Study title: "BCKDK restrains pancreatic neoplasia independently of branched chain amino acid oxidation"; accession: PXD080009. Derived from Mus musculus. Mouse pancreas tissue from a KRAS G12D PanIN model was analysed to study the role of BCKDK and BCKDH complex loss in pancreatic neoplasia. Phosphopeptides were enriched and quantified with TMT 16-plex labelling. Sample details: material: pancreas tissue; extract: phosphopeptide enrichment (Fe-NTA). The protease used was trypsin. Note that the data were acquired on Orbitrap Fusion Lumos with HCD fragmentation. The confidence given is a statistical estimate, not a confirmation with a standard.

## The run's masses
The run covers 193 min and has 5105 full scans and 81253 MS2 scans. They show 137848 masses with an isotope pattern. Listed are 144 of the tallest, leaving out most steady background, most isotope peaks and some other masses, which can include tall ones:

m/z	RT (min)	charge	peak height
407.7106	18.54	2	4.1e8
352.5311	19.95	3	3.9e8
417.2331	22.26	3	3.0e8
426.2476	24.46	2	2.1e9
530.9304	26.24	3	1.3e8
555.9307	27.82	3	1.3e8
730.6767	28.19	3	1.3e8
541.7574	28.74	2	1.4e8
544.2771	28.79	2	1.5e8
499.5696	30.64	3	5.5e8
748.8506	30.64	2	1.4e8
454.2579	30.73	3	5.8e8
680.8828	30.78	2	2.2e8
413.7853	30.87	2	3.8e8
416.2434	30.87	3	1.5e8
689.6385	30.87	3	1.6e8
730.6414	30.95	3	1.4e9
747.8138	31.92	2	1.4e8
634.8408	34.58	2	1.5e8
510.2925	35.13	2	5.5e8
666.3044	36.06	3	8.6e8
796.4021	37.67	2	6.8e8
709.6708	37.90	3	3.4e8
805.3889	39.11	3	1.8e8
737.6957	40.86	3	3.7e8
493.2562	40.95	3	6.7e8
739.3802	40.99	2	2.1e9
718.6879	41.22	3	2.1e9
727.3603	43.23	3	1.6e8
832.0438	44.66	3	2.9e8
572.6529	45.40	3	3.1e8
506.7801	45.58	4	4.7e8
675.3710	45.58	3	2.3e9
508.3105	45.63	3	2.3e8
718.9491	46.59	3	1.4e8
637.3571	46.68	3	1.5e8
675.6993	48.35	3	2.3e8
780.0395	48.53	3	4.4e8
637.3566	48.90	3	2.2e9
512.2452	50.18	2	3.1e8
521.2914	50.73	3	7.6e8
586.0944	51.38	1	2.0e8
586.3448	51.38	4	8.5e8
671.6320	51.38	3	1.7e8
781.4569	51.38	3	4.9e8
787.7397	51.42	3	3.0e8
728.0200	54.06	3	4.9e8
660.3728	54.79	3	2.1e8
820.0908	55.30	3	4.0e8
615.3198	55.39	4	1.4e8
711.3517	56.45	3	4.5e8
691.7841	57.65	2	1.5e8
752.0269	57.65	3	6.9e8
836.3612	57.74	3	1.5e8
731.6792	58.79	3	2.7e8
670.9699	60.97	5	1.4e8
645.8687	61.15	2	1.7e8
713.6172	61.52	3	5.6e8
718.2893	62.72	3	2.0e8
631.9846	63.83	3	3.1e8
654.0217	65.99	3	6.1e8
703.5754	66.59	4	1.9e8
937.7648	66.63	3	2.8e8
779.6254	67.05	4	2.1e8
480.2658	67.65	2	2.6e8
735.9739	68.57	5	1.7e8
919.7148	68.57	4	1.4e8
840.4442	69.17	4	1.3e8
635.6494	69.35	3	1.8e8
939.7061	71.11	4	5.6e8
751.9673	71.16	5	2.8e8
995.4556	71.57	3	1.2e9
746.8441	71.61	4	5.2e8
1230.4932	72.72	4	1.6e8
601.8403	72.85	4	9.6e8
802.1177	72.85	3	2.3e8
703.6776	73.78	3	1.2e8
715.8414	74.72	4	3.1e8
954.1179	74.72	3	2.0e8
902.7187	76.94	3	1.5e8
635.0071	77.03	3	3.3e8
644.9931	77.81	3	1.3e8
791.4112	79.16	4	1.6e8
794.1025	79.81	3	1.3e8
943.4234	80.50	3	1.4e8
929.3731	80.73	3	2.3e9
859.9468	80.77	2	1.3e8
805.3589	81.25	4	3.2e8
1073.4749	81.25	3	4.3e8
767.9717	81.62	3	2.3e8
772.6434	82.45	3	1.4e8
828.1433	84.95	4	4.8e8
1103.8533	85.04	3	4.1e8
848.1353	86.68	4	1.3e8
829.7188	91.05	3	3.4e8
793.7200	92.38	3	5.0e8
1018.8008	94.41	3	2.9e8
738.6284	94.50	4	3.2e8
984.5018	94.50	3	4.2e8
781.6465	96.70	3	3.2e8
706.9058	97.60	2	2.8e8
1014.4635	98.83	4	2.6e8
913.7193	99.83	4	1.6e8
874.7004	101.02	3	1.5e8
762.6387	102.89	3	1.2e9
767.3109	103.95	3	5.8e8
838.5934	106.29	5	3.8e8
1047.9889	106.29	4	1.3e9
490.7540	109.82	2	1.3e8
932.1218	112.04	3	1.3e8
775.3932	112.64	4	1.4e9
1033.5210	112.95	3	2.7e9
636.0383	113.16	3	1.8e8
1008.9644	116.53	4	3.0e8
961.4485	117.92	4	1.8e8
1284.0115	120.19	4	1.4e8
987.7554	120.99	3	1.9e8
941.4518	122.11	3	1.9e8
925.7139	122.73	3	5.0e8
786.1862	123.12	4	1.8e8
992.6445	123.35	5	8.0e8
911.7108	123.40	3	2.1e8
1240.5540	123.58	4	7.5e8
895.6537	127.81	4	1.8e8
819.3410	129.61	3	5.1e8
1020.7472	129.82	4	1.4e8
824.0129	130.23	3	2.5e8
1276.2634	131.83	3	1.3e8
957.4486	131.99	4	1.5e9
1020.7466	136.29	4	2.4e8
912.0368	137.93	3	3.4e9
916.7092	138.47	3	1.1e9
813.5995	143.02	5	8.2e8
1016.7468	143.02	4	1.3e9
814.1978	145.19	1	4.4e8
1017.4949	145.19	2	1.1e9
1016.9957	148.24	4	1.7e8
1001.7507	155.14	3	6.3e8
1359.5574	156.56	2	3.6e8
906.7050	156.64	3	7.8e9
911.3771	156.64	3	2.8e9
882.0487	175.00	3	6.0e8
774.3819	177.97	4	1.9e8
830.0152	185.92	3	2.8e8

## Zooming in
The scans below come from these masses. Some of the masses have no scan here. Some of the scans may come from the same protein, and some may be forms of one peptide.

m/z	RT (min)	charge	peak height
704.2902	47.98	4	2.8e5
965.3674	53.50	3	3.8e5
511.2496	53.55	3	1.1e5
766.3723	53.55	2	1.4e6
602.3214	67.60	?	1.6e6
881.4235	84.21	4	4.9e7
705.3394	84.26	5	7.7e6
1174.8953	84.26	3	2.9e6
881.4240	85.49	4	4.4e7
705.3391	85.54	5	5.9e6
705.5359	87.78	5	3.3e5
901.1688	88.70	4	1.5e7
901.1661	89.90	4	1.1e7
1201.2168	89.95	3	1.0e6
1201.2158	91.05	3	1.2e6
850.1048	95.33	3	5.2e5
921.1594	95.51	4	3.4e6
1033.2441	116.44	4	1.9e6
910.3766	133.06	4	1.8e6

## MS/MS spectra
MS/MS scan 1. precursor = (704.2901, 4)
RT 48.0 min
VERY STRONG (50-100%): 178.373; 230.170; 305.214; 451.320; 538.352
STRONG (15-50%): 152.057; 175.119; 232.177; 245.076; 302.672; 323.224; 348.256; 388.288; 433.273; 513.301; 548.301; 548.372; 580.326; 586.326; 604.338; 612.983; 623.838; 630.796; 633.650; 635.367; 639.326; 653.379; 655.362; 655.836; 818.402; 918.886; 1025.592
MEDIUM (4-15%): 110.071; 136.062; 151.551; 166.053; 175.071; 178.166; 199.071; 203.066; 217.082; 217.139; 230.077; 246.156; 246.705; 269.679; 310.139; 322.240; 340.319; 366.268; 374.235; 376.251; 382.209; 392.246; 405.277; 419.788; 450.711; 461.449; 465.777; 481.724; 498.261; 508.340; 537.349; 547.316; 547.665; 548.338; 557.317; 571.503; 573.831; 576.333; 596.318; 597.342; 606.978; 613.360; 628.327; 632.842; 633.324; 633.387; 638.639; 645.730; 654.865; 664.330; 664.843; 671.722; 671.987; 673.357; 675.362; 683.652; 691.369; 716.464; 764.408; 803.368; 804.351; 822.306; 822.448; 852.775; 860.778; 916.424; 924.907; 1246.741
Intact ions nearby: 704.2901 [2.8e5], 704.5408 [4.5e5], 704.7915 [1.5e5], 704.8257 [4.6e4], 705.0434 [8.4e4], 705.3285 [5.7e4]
Interpretation: (+304.21)-QNGSNDS(+79.97)DRYS(+79.97)DNDEDSK(+304.21), 60% / (+304.21)-QNGSNDS(+79.97)DRY(+79.97)SDNDEDSK(+304.21), 20%
The site of the modification is ambiguous.
Annotated peaks, taking the likeliest candidate:
269.679: y2^2+
305.214: whole tag
405.277: a1
433.273: b1
451.320: y1
538.352: y2
547.316: b2
586.326: b3-H2O
604.338: b3
630.796: b9-H3PO4^2+
635.367: y3-H2O
653.379: y3
673.357: b4-H2O
691.369: b4
764.408: y4-H2O

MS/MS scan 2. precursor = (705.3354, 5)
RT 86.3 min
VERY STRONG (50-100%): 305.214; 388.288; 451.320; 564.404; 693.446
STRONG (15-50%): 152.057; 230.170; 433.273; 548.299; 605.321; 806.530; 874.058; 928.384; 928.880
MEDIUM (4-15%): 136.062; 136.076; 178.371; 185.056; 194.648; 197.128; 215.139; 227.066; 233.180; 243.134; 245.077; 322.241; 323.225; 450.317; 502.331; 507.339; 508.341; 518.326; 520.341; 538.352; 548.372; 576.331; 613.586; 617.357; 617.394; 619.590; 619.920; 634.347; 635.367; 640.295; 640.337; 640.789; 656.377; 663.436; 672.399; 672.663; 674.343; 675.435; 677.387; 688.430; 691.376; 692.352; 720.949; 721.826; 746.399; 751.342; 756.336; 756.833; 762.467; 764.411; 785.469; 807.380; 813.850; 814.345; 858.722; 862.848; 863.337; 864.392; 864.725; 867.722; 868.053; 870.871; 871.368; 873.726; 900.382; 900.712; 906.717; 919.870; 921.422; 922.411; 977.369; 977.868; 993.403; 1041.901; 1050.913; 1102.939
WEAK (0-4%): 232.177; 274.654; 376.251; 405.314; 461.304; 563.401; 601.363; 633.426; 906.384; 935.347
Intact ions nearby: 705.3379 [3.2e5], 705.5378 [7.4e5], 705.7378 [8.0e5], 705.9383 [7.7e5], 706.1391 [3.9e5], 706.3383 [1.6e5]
Interpretation: (+304.21)-QN(+0.98)GSNDS(+79.97)DRYSDNDEDSK(+304.21)IELK(+304.21), 90%
Annotated peaks:
136.076: Y immonium
215.139: int IE-CO
227.066: int DE-H2O
243.134: int IE
245.077: int DE
305.214: whole tag
433.273: b1
451.320: y1
502.331: int SK(+304.21)-H2O
520.341: int SK(+304.21)
548.299: b2
564.404: y2
605.321: b3
617.357: int DSK(+304.21)-H2O
619.920: y5^2+
633.426: int SK(+304.21)I
635.367: int DSK(+304.21)
663.436: y6^2+
674.343: b4-H2O
675.435: y3-H2O
692.352: b4
693.446: y3
720.949: y7^2+
756.336: b11-H3PO4^2+
756.833: b11-H3PO4^2+ 13C
762.467: int SK(+304.21)IE
764.411: int EDSK(+304.21)
785.469: y8^2+
806.530: y4
813.850: b12-H3PO4^2+
814.345: b12-H3PO4^2+ 13C
870.871: b13-H3PO4^2+
871.368: b13-H3PO4^2+ 13C
906.384: b18^3+
906.717: b18^3+ 13C
921.422: b6
928.384: b14-H3PO4^2+
928.880: b14-H3PO4^2+ 13C
977.369: b14^2+
977.868: b14^2+ 13C
1041.901: b15^2+

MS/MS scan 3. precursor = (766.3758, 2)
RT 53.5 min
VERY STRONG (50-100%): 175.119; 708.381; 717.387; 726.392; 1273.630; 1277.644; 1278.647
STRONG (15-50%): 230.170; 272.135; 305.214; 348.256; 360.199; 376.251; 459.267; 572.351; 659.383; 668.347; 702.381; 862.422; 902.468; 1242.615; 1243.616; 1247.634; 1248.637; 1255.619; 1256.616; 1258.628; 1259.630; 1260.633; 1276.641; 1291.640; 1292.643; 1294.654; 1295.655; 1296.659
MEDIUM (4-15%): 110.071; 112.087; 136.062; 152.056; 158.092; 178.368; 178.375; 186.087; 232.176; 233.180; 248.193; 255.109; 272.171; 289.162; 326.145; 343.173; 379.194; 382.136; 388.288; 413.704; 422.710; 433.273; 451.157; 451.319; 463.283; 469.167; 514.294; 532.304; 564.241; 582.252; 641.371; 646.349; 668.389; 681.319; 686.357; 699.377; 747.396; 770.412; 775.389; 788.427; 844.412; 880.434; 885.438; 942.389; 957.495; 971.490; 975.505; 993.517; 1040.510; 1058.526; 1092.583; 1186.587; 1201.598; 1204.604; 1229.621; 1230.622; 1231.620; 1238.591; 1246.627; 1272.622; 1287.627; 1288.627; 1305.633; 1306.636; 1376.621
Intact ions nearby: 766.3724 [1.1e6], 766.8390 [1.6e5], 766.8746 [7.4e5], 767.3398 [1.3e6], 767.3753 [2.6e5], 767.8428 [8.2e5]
Interpretation: (+304.21)-ASS(+79.97)NESLVANR, 99%
Annotated peaks:
112.087: R-NH3 immonium
158.092: y1-NH3
175.119: y1
272.135: y2-NH3
289.162: y2
305.214: whole tag
343.173: y3-NH3
348.256: a1
360.199: y3
376.251: b1
459.267: y4
463.283: b2
532.304: b3-H3PO4
572.351: y5
641.371: y6-H2O
646.349: b4-H3PO4
659.383: y6
717.387: precursor-H3PO4^2+
770.412: y7-H2O
775.389: b5-H3PO4
788.427: y7
862.422: b6-H3PO4
885.438: y8-NH3
902.468: y8
942.389: b6-H2O
971.490: y9-H3PO4
975.505: b7-H3PO4
1058.526: y10-H3PO4

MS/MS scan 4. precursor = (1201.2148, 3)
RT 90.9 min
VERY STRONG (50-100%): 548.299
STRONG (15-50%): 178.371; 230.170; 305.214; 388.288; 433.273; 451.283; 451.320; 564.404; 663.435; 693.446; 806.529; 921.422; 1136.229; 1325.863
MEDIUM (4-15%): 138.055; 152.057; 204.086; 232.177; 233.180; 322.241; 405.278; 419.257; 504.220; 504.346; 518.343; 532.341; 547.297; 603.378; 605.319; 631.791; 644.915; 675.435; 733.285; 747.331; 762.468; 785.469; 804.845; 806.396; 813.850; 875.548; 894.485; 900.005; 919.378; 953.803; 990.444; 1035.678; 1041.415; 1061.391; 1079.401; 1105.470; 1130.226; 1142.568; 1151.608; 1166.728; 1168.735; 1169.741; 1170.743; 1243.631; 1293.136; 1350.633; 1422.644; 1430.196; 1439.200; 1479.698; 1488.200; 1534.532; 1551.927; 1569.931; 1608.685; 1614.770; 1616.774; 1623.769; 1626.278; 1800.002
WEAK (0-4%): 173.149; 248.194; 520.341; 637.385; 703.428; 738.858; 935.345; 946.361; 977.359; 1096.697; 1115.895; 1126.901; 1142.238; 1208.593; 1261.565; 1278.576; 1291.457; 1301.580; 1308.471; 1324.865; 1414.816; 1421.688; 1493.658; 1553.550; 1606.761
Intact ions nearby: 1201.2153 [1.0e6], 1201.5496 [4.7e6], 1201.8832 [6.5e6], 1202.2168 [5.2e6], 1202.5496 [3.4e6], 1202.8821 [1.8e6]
Compared with scan 2, the neutral mass is about 78.98 Da heavier. The peaks in common include scan 2's b1, y1, y2, y3, y4, y6^2+ and y8^2+.
Interpretation: (+304.21)-QNGSNDSDRY(+79.97)S(+79.97)DNDEDSK(+304.21)IELK(+304.21), 50% / (+304.21)-QNGS(+79.97)NDSDRYS(+79.97)DNDEDSK(+304.21)IELK(+304.21), 15% / (+304.21)-QNGSNDS(+79.97)DRYS(+79.97)DNDEDSK(+304.21)IELK(+304.21), 15%
The site of the modification is ambiguous.
Annotated peaks, taking the likeliest candidate:
305.214: whole tag
405.278: a1
433.273: b1
451.320: y1
564.404: y2
663.435: y6^2+
675.435: y3-H2O
693.446: y3
762.468: int SK(+304.21)IE
785.469: y8^2+
806.529: y4
900.005: y10^2+
990.444: b7-NH3
1105.470: b8-NH3
1261.565: b9-NH3
1325.863: y6
1551.927: y8-H2O
1569.931: y8

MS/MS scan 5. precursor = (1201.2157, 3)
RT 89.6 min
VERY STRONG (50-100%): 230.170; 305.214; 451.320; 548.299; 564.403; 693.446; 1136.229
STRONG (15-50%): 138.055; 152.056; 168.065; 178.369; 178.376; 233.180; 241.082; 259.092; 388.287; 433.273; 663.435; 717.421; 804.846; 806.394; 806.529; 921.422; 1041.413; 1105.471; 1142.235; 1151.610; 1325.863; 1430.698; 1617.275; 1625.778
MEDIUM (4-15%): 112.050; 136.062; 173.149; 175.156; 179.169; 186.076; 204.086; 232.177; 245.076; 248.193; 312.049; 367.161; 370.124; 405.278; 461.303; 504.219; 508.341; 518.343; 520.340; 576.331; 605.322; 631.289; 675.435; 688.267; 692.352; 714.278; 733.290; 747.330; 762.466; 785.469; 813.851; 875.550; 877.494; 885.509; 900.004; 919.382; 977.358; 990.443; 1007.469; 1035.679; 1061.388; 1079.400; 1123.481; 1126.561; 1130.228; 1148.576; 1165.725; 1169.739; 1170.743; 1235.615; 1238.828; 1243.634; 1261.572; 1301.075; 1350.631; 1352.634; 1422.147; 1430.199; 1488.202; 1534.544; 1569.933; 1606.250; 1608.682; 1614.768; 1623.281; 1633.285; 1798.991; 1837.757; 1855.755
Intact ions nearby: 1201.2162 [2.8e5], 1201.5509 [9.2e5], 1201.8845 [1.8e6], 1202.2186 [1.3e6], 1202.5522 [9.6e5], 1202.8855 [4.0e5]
Relative to scan 2, this peptide measures about 78.98 Da heavier. The peaks in common include scan 2's b1, y1, y2, y3, y4, y6^2+ and y8^2+.
Interpretation: (+304.21)-QNGSNDSDRY(+79.97)S(+79.97)DNDEDSK(+304.21)IELK(+304.21), 80%
Annotated peaks:
305.214: whole tag
405.278: a1
433.273: b1
451.320: y1
564.403: y2
631.289: b9-NH3^2+
663.435: y6^2+
675.435: y3-H2O
693.446: y3
762.466: int SK(+304.21)IE
785.469: y8^2+
806.529: y4
900.004: y10^2+
990.443: b7-NH3
1007.469: b7
1105.471: b8-NH3
1238.828: y5
1261.572: b9-NH3
1325.863: y6
1569.933: y8
1798.991: y10

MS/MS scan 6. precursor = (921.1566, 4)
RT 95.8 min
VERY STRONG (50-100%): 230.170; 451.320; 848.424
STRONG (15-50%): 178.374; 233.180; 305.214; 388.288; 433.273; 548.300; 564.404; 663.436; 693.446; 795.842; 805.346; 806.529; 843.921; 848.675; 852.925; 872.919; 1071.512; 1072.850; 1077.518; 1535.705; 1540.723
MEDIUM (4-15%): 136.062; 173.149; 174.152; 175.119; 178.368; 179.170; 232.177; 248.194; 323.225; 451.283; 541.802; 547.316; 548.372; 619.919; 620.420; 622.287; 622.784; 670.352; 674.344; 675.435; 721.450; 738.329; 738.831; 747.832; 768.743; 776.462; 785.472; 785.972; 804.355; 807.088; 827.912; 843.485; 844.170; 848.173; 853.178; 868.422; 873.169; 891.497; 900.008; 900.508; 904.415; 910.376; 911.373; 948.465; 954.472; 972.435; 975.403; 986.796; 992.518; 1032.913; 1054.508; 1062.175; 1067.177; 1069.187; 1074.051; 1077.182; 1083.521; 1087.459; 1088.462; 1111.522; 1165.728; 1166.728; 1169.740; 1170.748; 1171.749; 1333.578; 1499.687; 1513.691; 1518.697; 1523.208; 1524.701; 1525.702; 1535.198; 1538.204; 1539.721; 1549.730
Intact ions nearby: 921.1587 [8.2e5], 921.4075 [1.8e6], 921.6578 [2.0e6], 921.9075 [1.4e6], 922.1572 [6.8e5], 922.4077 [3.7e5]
Interpretation: (+304.21)-QNGSNDS(+79.97)DRY(+79.97)S(+79.97)DNDEDSK(+304.21)IELK(+304.21), 35% / (+304.21)-QNGS(+79.97)NDS(+79.97)DRYS(+79.97)DNDEDSK(+304.21)IELK(+304.21), 30% / (+304.21)-QNGS(+79.97)NDS(+79.97)DRY(+79.97)SDNDEDSK(+304.21)IELK(+304.21), 15% / (+304.21)-QNGS(+79.97)NDSDRY(+79.97)S(+79.97)DNDEDSK(+304.21)IELK(+304.21), 5%
The site of the modification is ambiguous.
Annotated peaks, taking the likeliest candidate:
305.214: whole tag
433.273: b1
451.320: y1
547.316: b2
564.404: y2
619.919: y5^2+
620.420: y5^2+ 13C
663.436: y6^2+
674.344: b4-NH3
675.435: y3-H2O
693.446: y3
776.462: y8-H2O^2+
785.472: y8^2+
785.972: y8^2+ 13C
806.529: y4
891.497: y10-NH3^2+
900.008: y10^2+

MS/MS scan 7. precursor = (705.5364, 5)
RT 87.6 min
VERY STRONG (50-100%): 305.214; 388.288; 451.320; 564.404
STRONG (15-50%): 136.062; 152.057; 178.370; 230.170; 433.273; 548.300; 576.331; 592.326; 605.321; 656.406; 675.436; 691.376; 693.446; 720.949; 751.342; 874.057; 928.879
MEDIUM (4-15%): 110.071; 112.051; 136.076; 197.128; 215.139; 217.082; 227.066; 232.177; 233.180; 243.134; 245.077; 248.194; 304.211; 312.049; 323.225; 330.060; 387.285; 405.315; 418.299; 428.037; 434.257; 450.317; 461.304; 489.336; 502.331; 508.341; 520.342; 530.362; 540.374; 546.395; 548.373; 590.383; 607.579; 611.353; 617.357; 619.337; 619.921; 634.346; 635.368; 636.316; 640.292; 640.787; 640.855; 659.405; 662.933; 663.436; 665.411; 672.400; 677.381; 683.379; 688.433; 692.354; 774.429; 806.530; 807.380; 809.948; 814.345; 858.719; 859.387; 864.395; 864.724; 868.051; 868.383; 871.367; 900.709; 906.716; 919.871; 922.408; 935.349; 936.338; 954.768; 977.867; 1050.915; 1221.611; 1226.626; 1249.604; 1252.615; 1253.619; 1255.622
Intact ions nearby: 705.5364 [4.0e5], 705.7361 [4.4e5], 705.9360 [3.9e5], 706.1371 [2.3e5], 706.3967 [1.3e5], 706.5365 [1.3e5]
Interpretation: (+304.21)-QN(+0.98)GSNDS(+79.97)DRYSDNDEDSK(+304.21)IELK(+304.21) with an M+1 precursor, 80% / (+304.21)-Q(+0.98)NGSNDS(+79.97)DRYSDNDEDSK(+304.21)IELK(+304.21) with an M+1 precursor, 10%
Annotated peaks, taking the likeliest candidate:
136.076: Y immonium
305.214: whole tag
433.273: b1
451.320: y1
546.395: y2-H2O
548.300: b2
564.404: y2
605.321: b3
617.357: int DSK(+304.21)-H2O
619.921: y5^2+
635.368: int DSK(+304.21)
663.436: y6^2+
675.436: y3-H2O
692.354: b4
693.446: y3
720.949: y7^2+
806.530: y4

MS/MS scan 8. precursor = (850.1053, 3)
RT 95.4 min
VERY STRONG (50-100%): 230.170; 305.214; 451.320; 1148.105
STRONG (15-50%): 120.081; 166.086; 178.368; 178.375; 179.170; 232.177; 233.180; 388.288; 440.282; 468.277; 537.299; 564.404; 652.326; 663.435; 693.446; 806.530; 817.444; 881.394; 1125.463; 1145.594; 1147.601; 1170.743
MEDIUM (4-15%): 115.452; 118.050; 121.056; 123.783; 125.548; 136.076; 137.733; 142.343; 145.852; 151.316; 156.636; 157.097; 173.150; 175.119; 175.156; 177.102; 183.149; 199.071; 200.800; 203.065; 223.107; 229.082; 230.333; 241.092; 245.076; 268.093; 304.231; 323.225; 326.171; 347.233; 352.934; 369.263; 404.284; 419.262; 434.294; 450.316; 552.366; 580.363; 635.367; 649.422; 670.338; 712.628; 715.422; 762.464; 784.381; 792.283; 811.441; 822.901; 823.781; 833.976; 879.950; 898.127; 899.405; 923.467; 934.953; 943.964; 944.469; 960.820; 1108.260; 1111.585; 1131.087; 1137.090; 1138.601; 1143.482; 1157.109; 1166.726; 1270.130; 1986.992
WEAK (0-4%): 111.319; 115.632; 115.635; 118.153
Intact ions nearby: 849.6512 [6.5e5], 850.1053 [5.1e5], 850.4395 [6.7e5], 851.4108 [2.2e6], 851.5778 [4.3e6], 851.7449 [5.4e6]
Against scan 2, the neutral mass is about 974.35 Da lighter. Recurring here: that scan's y1, y2, y3 and y4.
Interpretation: (+304.21)-YSDNDEDS(+79.97)K(+304.21)IELK(+304.21), 80% / (+304.21)-YS(+79.97)DNDEDSK(+304.21)IELK(+304.21), 20%
The site of the modification is ambiguous.
Annotated peaks, taking the likeliest candidate:
136.076: Y immonium
305.214: whole tag
434.294: y1-NH3
440.282: a1
451.320: y1
468.277: b1
537.299: b2-H2O
564.404: y2
652.326: b3-H2O
670.338: b3
693.446: y3
784.381: b4
806.530: y4
817.444: precursor-H3PO4^3+
822.901: b9-H3PO4^2+
833.976: y9-H3PO4^2+
881.394: b5-H2O
899.405: b5
943.964: b11-H3PO4^2+
944.469: b11-H3PO4^2+ 13C
1125.463: b7-H2O
1143.482: b7

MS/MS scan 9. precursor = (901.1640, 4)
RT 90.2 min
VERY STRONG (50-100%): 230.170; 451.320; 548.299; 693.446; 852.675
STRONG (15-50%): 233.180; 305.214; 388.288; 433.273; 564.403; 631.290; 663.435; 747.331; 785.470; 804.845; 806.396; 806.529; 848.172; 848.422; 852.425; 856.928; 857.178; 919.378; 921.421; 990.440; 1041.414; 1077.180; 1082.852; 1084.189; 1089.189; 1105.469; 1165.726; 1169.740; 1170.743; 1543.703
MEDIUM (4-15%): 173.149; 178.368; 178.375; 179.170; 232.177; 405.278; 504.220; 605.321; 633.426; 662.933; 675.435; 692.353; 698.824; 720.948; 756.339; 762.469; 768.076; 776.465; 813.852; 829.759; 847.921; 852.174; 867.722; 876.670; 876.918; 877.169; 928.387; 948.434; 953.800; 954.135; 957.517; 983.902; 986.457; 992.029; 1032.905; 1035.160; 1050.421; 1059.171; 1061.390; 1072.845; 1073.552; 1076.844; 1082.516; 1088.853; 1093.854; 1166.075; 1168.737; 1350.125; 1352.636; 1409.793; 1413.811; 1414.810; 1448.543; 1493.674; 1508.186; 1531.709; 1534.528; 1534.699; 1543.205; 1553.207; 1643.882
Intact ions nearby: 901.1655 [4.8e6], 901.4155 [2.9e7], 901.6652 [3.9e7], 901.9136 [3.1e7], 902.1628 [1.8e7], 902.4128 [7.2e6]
Interpretation: (+304.21)-QNGSNDSDRY(+79.97)S(+79.97)DNDEDSK(+304.21)IELK(+304.21), 35% / (+304.21)-QNGS(+79.97)NDSDRYS(+79.97)DNDEDSK(+304.21)IELK(+304.21), 25% / (+304.21)-QNGSNDS(+79.97)DRYS(+79.97)DNDEDSK(+304.21)IELK(+304.21), 20% / (+304.21)-QNGS(+79.97)NDS(+79.97)DRYSDNDEDSK(+304.21)IELK(+304.21), 10%
The site of the modification is ambiguous.
Annotated peaks, taking the likeliest candidate:
305.214: whole tag
405.278: a1
433.273: b1
451.320: y1
564.403: y2
631.290: b9-NH3^2+
633.426: int SK(+304.21)I
663.435: y6^2+
675.435: y3-H2O
693.446: y3
720.948: y7^2+
762.469: int SK(+304.21)IE
776.465: y8-H2O^2+
785.470: y8^2+
806.529: y4
876.670: precursor-H3PO4^4+
876.918: precursor-H3PO4^4+ 13C
877.169: precursor-H3PO4^4+ 13C2
957.517: y11^2+
990.440: b7-NH3
992.029: y12-H3PO4^2+
1105.469: b8-NH3
1350.125: y17-H3PO4^2+

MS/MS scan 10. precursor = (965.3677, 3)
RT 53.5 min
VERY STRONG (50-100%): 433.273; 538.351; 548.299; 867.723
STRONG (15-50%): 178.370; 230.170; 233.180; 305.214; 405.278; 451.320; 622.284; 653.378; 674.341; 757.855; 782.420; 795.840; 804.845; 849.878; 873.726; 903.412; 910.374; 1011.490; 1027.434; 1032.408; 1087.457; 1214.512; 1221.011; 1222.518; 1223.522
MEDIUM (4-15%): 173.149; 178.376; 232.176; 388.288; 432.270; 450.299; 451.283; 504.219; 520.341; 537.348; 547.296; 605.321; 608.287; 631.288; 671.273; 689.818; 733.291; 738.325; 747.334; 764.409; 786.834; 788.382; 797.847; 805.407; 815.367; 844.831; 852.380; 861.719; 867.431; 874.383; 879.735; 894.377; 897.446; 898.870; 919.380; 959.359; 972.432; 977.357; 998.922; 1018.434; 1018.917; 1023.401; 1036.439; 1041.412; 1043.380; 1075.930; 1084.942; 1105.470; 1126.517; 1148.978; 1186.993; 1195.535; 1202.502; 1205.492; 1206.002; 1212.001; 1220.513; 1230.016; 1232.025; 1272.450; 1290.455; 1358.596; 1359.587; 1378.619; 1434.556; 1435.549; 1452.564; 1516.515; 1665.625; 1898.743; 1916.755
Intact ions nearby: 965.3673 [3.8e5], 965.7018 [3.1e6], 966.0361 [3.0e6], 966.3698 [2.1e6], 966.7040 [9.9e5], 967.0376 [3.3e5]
Interpretation: (+304.21)-QNGSNDS(+79.97)DRY(+79.97)S(+79.97)DNDEDSK(+304.21), 65% / (+304.21)-QNGS(+79.97)NDS(+79.97)DRYS(+79.97)DNDEDSK(+304.21), 25%
The site of the modification is ambiguous.
Annotated peaks, taking the likeliest candidate:
305.214: whole tag
405.278: a1
433.273: b1
451.320: y1
520.341: y2-H2O
538.351: y2
653.378: y3
671.273: b9-NH3^2+
674.341: b4-NH3
764.409: y4-H2O
782.420: y4
788.382: b5-NH3
805.407: b5
897.446: y5
903.412: b6-NH3
1011.490: y6
1126.517: y7
1195.535: y8-H3PO4

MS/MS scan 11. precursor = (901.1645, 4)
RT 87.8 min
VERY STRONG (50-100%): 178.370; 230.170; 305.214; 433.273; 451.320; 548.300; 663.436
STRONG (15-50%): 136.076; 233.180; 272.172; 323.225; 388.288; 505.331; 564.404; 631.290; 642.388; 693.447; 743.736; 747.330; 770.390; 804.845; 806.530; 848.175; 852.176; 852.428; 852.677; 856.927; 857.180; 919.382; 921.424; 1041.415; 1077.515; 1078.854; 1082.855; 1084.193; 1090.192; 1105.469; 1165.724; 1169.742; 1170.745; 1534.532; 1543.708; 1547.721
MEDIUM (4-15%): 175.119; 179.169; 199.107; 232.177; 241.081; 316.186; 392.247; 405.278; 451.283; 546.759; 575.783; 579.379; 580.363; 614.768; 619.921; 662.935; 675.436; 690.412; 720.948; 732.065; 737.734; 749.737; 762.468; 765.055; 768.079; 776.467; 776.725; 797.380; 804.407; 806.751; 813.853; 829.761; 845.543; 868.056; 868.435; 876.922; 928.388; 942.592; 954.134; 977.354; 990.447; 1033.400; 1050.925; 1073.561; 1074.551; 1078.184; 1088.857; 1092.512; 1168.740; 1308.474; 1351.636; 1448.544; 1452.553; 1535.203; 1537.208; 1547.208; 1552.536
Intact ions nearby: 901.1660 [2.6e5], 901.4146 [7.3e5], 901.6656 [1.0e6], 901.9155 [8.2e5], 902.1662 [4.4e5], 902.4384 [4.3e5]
Interpretation: (+304.21)-QNGS(+79.97)NDSDRYS(+79.97)DNDEDSK(+304.21)IELK(+304.21), 20% / (+304.21)-QNGSNDSDRY(+79.97)S(+79.97)DNDEDSK(+304.21)IELK(+304.21), 15% / (+304.21)-QNGSNDS(+79.97)DRYS(+79.97)DNDEDSK(+304.21)IELK(+304.21), 15% / (+304.21)-QNGS(+79.97)NDS(+79.97)DRYSDNDEDSK(+304.21)IELK(+304.21), 10%
The site of the modification is ambiguous.
Annotated peaks, taking the likeliest candidate:
136.076: Y immonium
305.214: whole tag
405.278: a1
433.273: b1
451.320: y1
564.404: y2
619.921: y5^2+
663.436: y6^2+
675.436: y3-H2O
693.447: y3
720.948: y7^2+
762.468: int SK(+304.21)IE
776.467: y8-H2O^2+
806.530: y4
1073.561: y13-H3PO4^2+

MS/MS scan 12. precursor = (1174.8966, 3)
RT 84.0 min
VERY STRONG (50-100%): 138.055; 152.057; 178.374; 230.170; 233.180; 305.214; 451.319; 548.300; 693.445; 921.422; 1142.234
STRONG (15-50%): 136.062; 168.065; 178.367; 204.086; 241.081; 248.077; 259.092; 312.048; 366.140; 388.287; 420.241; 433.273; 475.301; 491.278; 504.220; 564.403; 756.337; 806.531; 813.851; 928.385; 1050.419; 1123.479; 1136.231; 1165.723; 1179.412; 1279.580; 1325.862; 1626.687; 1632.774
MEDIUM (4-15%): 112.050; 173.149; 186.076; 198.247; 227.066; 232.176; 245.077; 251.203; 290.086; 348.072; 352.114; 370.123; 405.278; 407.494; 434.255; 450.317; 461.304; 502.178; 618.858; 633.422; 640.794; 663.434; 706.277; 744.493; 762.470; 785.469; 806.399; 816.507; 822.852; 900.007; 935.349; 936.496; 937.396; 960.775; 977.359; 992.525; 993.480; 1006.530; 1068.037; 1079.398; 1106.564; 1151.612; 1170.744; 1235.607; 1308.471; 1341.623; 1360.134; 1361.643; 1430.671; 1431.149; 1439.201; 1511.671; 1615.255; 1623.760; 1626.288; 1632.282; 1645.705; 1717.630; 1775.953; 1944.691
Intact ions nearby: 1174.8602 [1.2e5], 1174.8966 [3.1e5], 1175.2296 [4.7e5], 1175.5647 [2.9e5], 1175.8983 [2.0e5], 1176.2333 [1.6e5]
The same neutral mass as scan 2, in a different charge state, but 2 min earlier. A modification may sit on another residue here, which would move the fragments between the two sites. Shared peaks include scan 2's b1, b2, y1, y2, y3, y4, y6^2+ and y8^2+.
Interpretation: (+304.21)-QN(+0.98)GS(+79.97)NDSDRYSDNDEDSK(+304.21)IELK(+304.21), 90%
Annotated peaks:
305.214: whole tag
405.278: a1
433.273: b1
451.319: y1
548.300: b2
564.403: y2
633.422: int SK(+304.21)I
663.434: y6^2+
693.445: y3
756.337: b11-H3PO4^2+
762.470: int SK(+304.21)IE
785.469: y8^2+
806.531: y4
813.851: b12-H3PO4^2+
900.007: y10^2+
928.385: b14-H3PO4^2+
992.525: y12-NH3^2+
1050.419: b16-H3PO4^2+
1142.234: precursor-H3PO4^3+
1151.612: y14-H2O^2+
1325.862: y6
1431.149: b20-H3PO4^2+
1439.201: y20-H3PO4^2+
1511.671: b11-H3PO4
1626.687: b12-H3PO4

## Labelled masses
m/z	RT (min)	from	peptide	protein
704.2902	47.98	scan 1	(+304.21)-QNGSNDS(+79.97)DRYS(+79.97)DNDEDSK(+304.21) (uncertain)	Tmpo, if the peptide is right
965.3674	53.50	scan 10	(+304.21)-QNGSNDS(+79.97)DRY(+79.97)S(+79.97)DNDEDSK(+304.21) (site uncertain)	Tmpo
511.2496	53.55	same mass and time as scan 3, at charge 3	(+304.21)-ASS(+79.97)NESLVANR	Tmpo
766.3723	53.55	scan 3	(+304.21)-ASS(+79.97)NESLVANR	Tmpo
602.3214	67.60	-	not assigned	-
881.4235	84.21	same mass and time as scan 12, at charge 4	(+304.21)-QN(+0.98)GS(+79.97)NDSDRYSDNDEDSK(+304.21)IELK(+304.21)	Tmpo
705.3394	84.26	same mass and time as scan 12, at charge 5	(+304.21)-QN(+0.98)GS(+79.97)NDSDRYSDNDEDSK(+304.21)IELK(+304.21)	Tmpo
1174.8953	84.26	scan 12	(+304.21)-QN(+0.98)GS(+79.97)NDSDRYSDNDEDSK(+304.21)IELK(+304.21)	Tmpo
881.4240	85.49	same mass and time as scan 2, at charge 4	(+304.21)-QN(+0.98)GSNDS(+79.97)DRYSDNDEDSK(+304.21)IELK(+304.21)	Tmpo
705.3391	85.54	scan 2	(+304.21)-QN(+0.98)GSNDS(+79.97)DRYSDNDEDSK(+304.21)IELK(+304.21)	Tmpo
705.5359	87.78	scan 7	(+304.21)-QN(+0.98)GSNDS(+79.97)DRYSDNDEDSK(+304.21)IELK(+304.21) with an M+1 precursor (uncertain)	Tmpo
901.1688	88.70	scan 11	(+304.21)-QNGS(+79.97)NDSDRYS(+79.97)DNDEDSK(+304.21)IELK(+304.21) (only a guess)	Tmpo, if the peptide is right
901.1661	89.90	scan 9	(+304.21)-QNGSNDSDRY(+79.97)S(+79.97)DNDEDSK(+304.21)IELK(+304.21) (site uncertain)	Tmpo
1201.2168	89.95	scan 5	(+304.21)-QNGSNDSDRY(+79.97)S(+79.97)DNDEDSK(+304.21)IELK(+304.21) (uncertain)	Tmpo, if the peptide is right
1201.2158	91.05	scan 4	(+304.21)-QNGSNDSDRY(+79.97)S(+79.97)DNDEDSK(+304.21)IELK(+304.21) (uncertain)	Tmpo, if the peptide is right
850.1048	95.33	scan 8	(+304.21)-YSDNDEDS(+79.97)K(+304.21)IELK(+304.21) (site uncertain)	Tmpo
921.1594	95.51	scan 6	(+304.21)-QNGSNDS(+79.97)DRY(+79.97)S(+79.97)DNDEDSK(+304.21)IELK(+304.21) (only a guess)	Tmpo, if the peptide is right
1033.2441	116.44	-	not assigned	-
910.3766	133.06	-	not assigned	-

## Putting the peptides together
- Scans 2, 3, 7, 8, 9, 10 and 12: 4 peptides of Lamina-associated polypeptide 2, isoforms beta/delta/epsilon/gamma (Tmpo, Q61029). These scans cover residues 173-194 and 286-296 of its 452 residues. Scans 1, 4, 5, 6 and 11 may belong here too.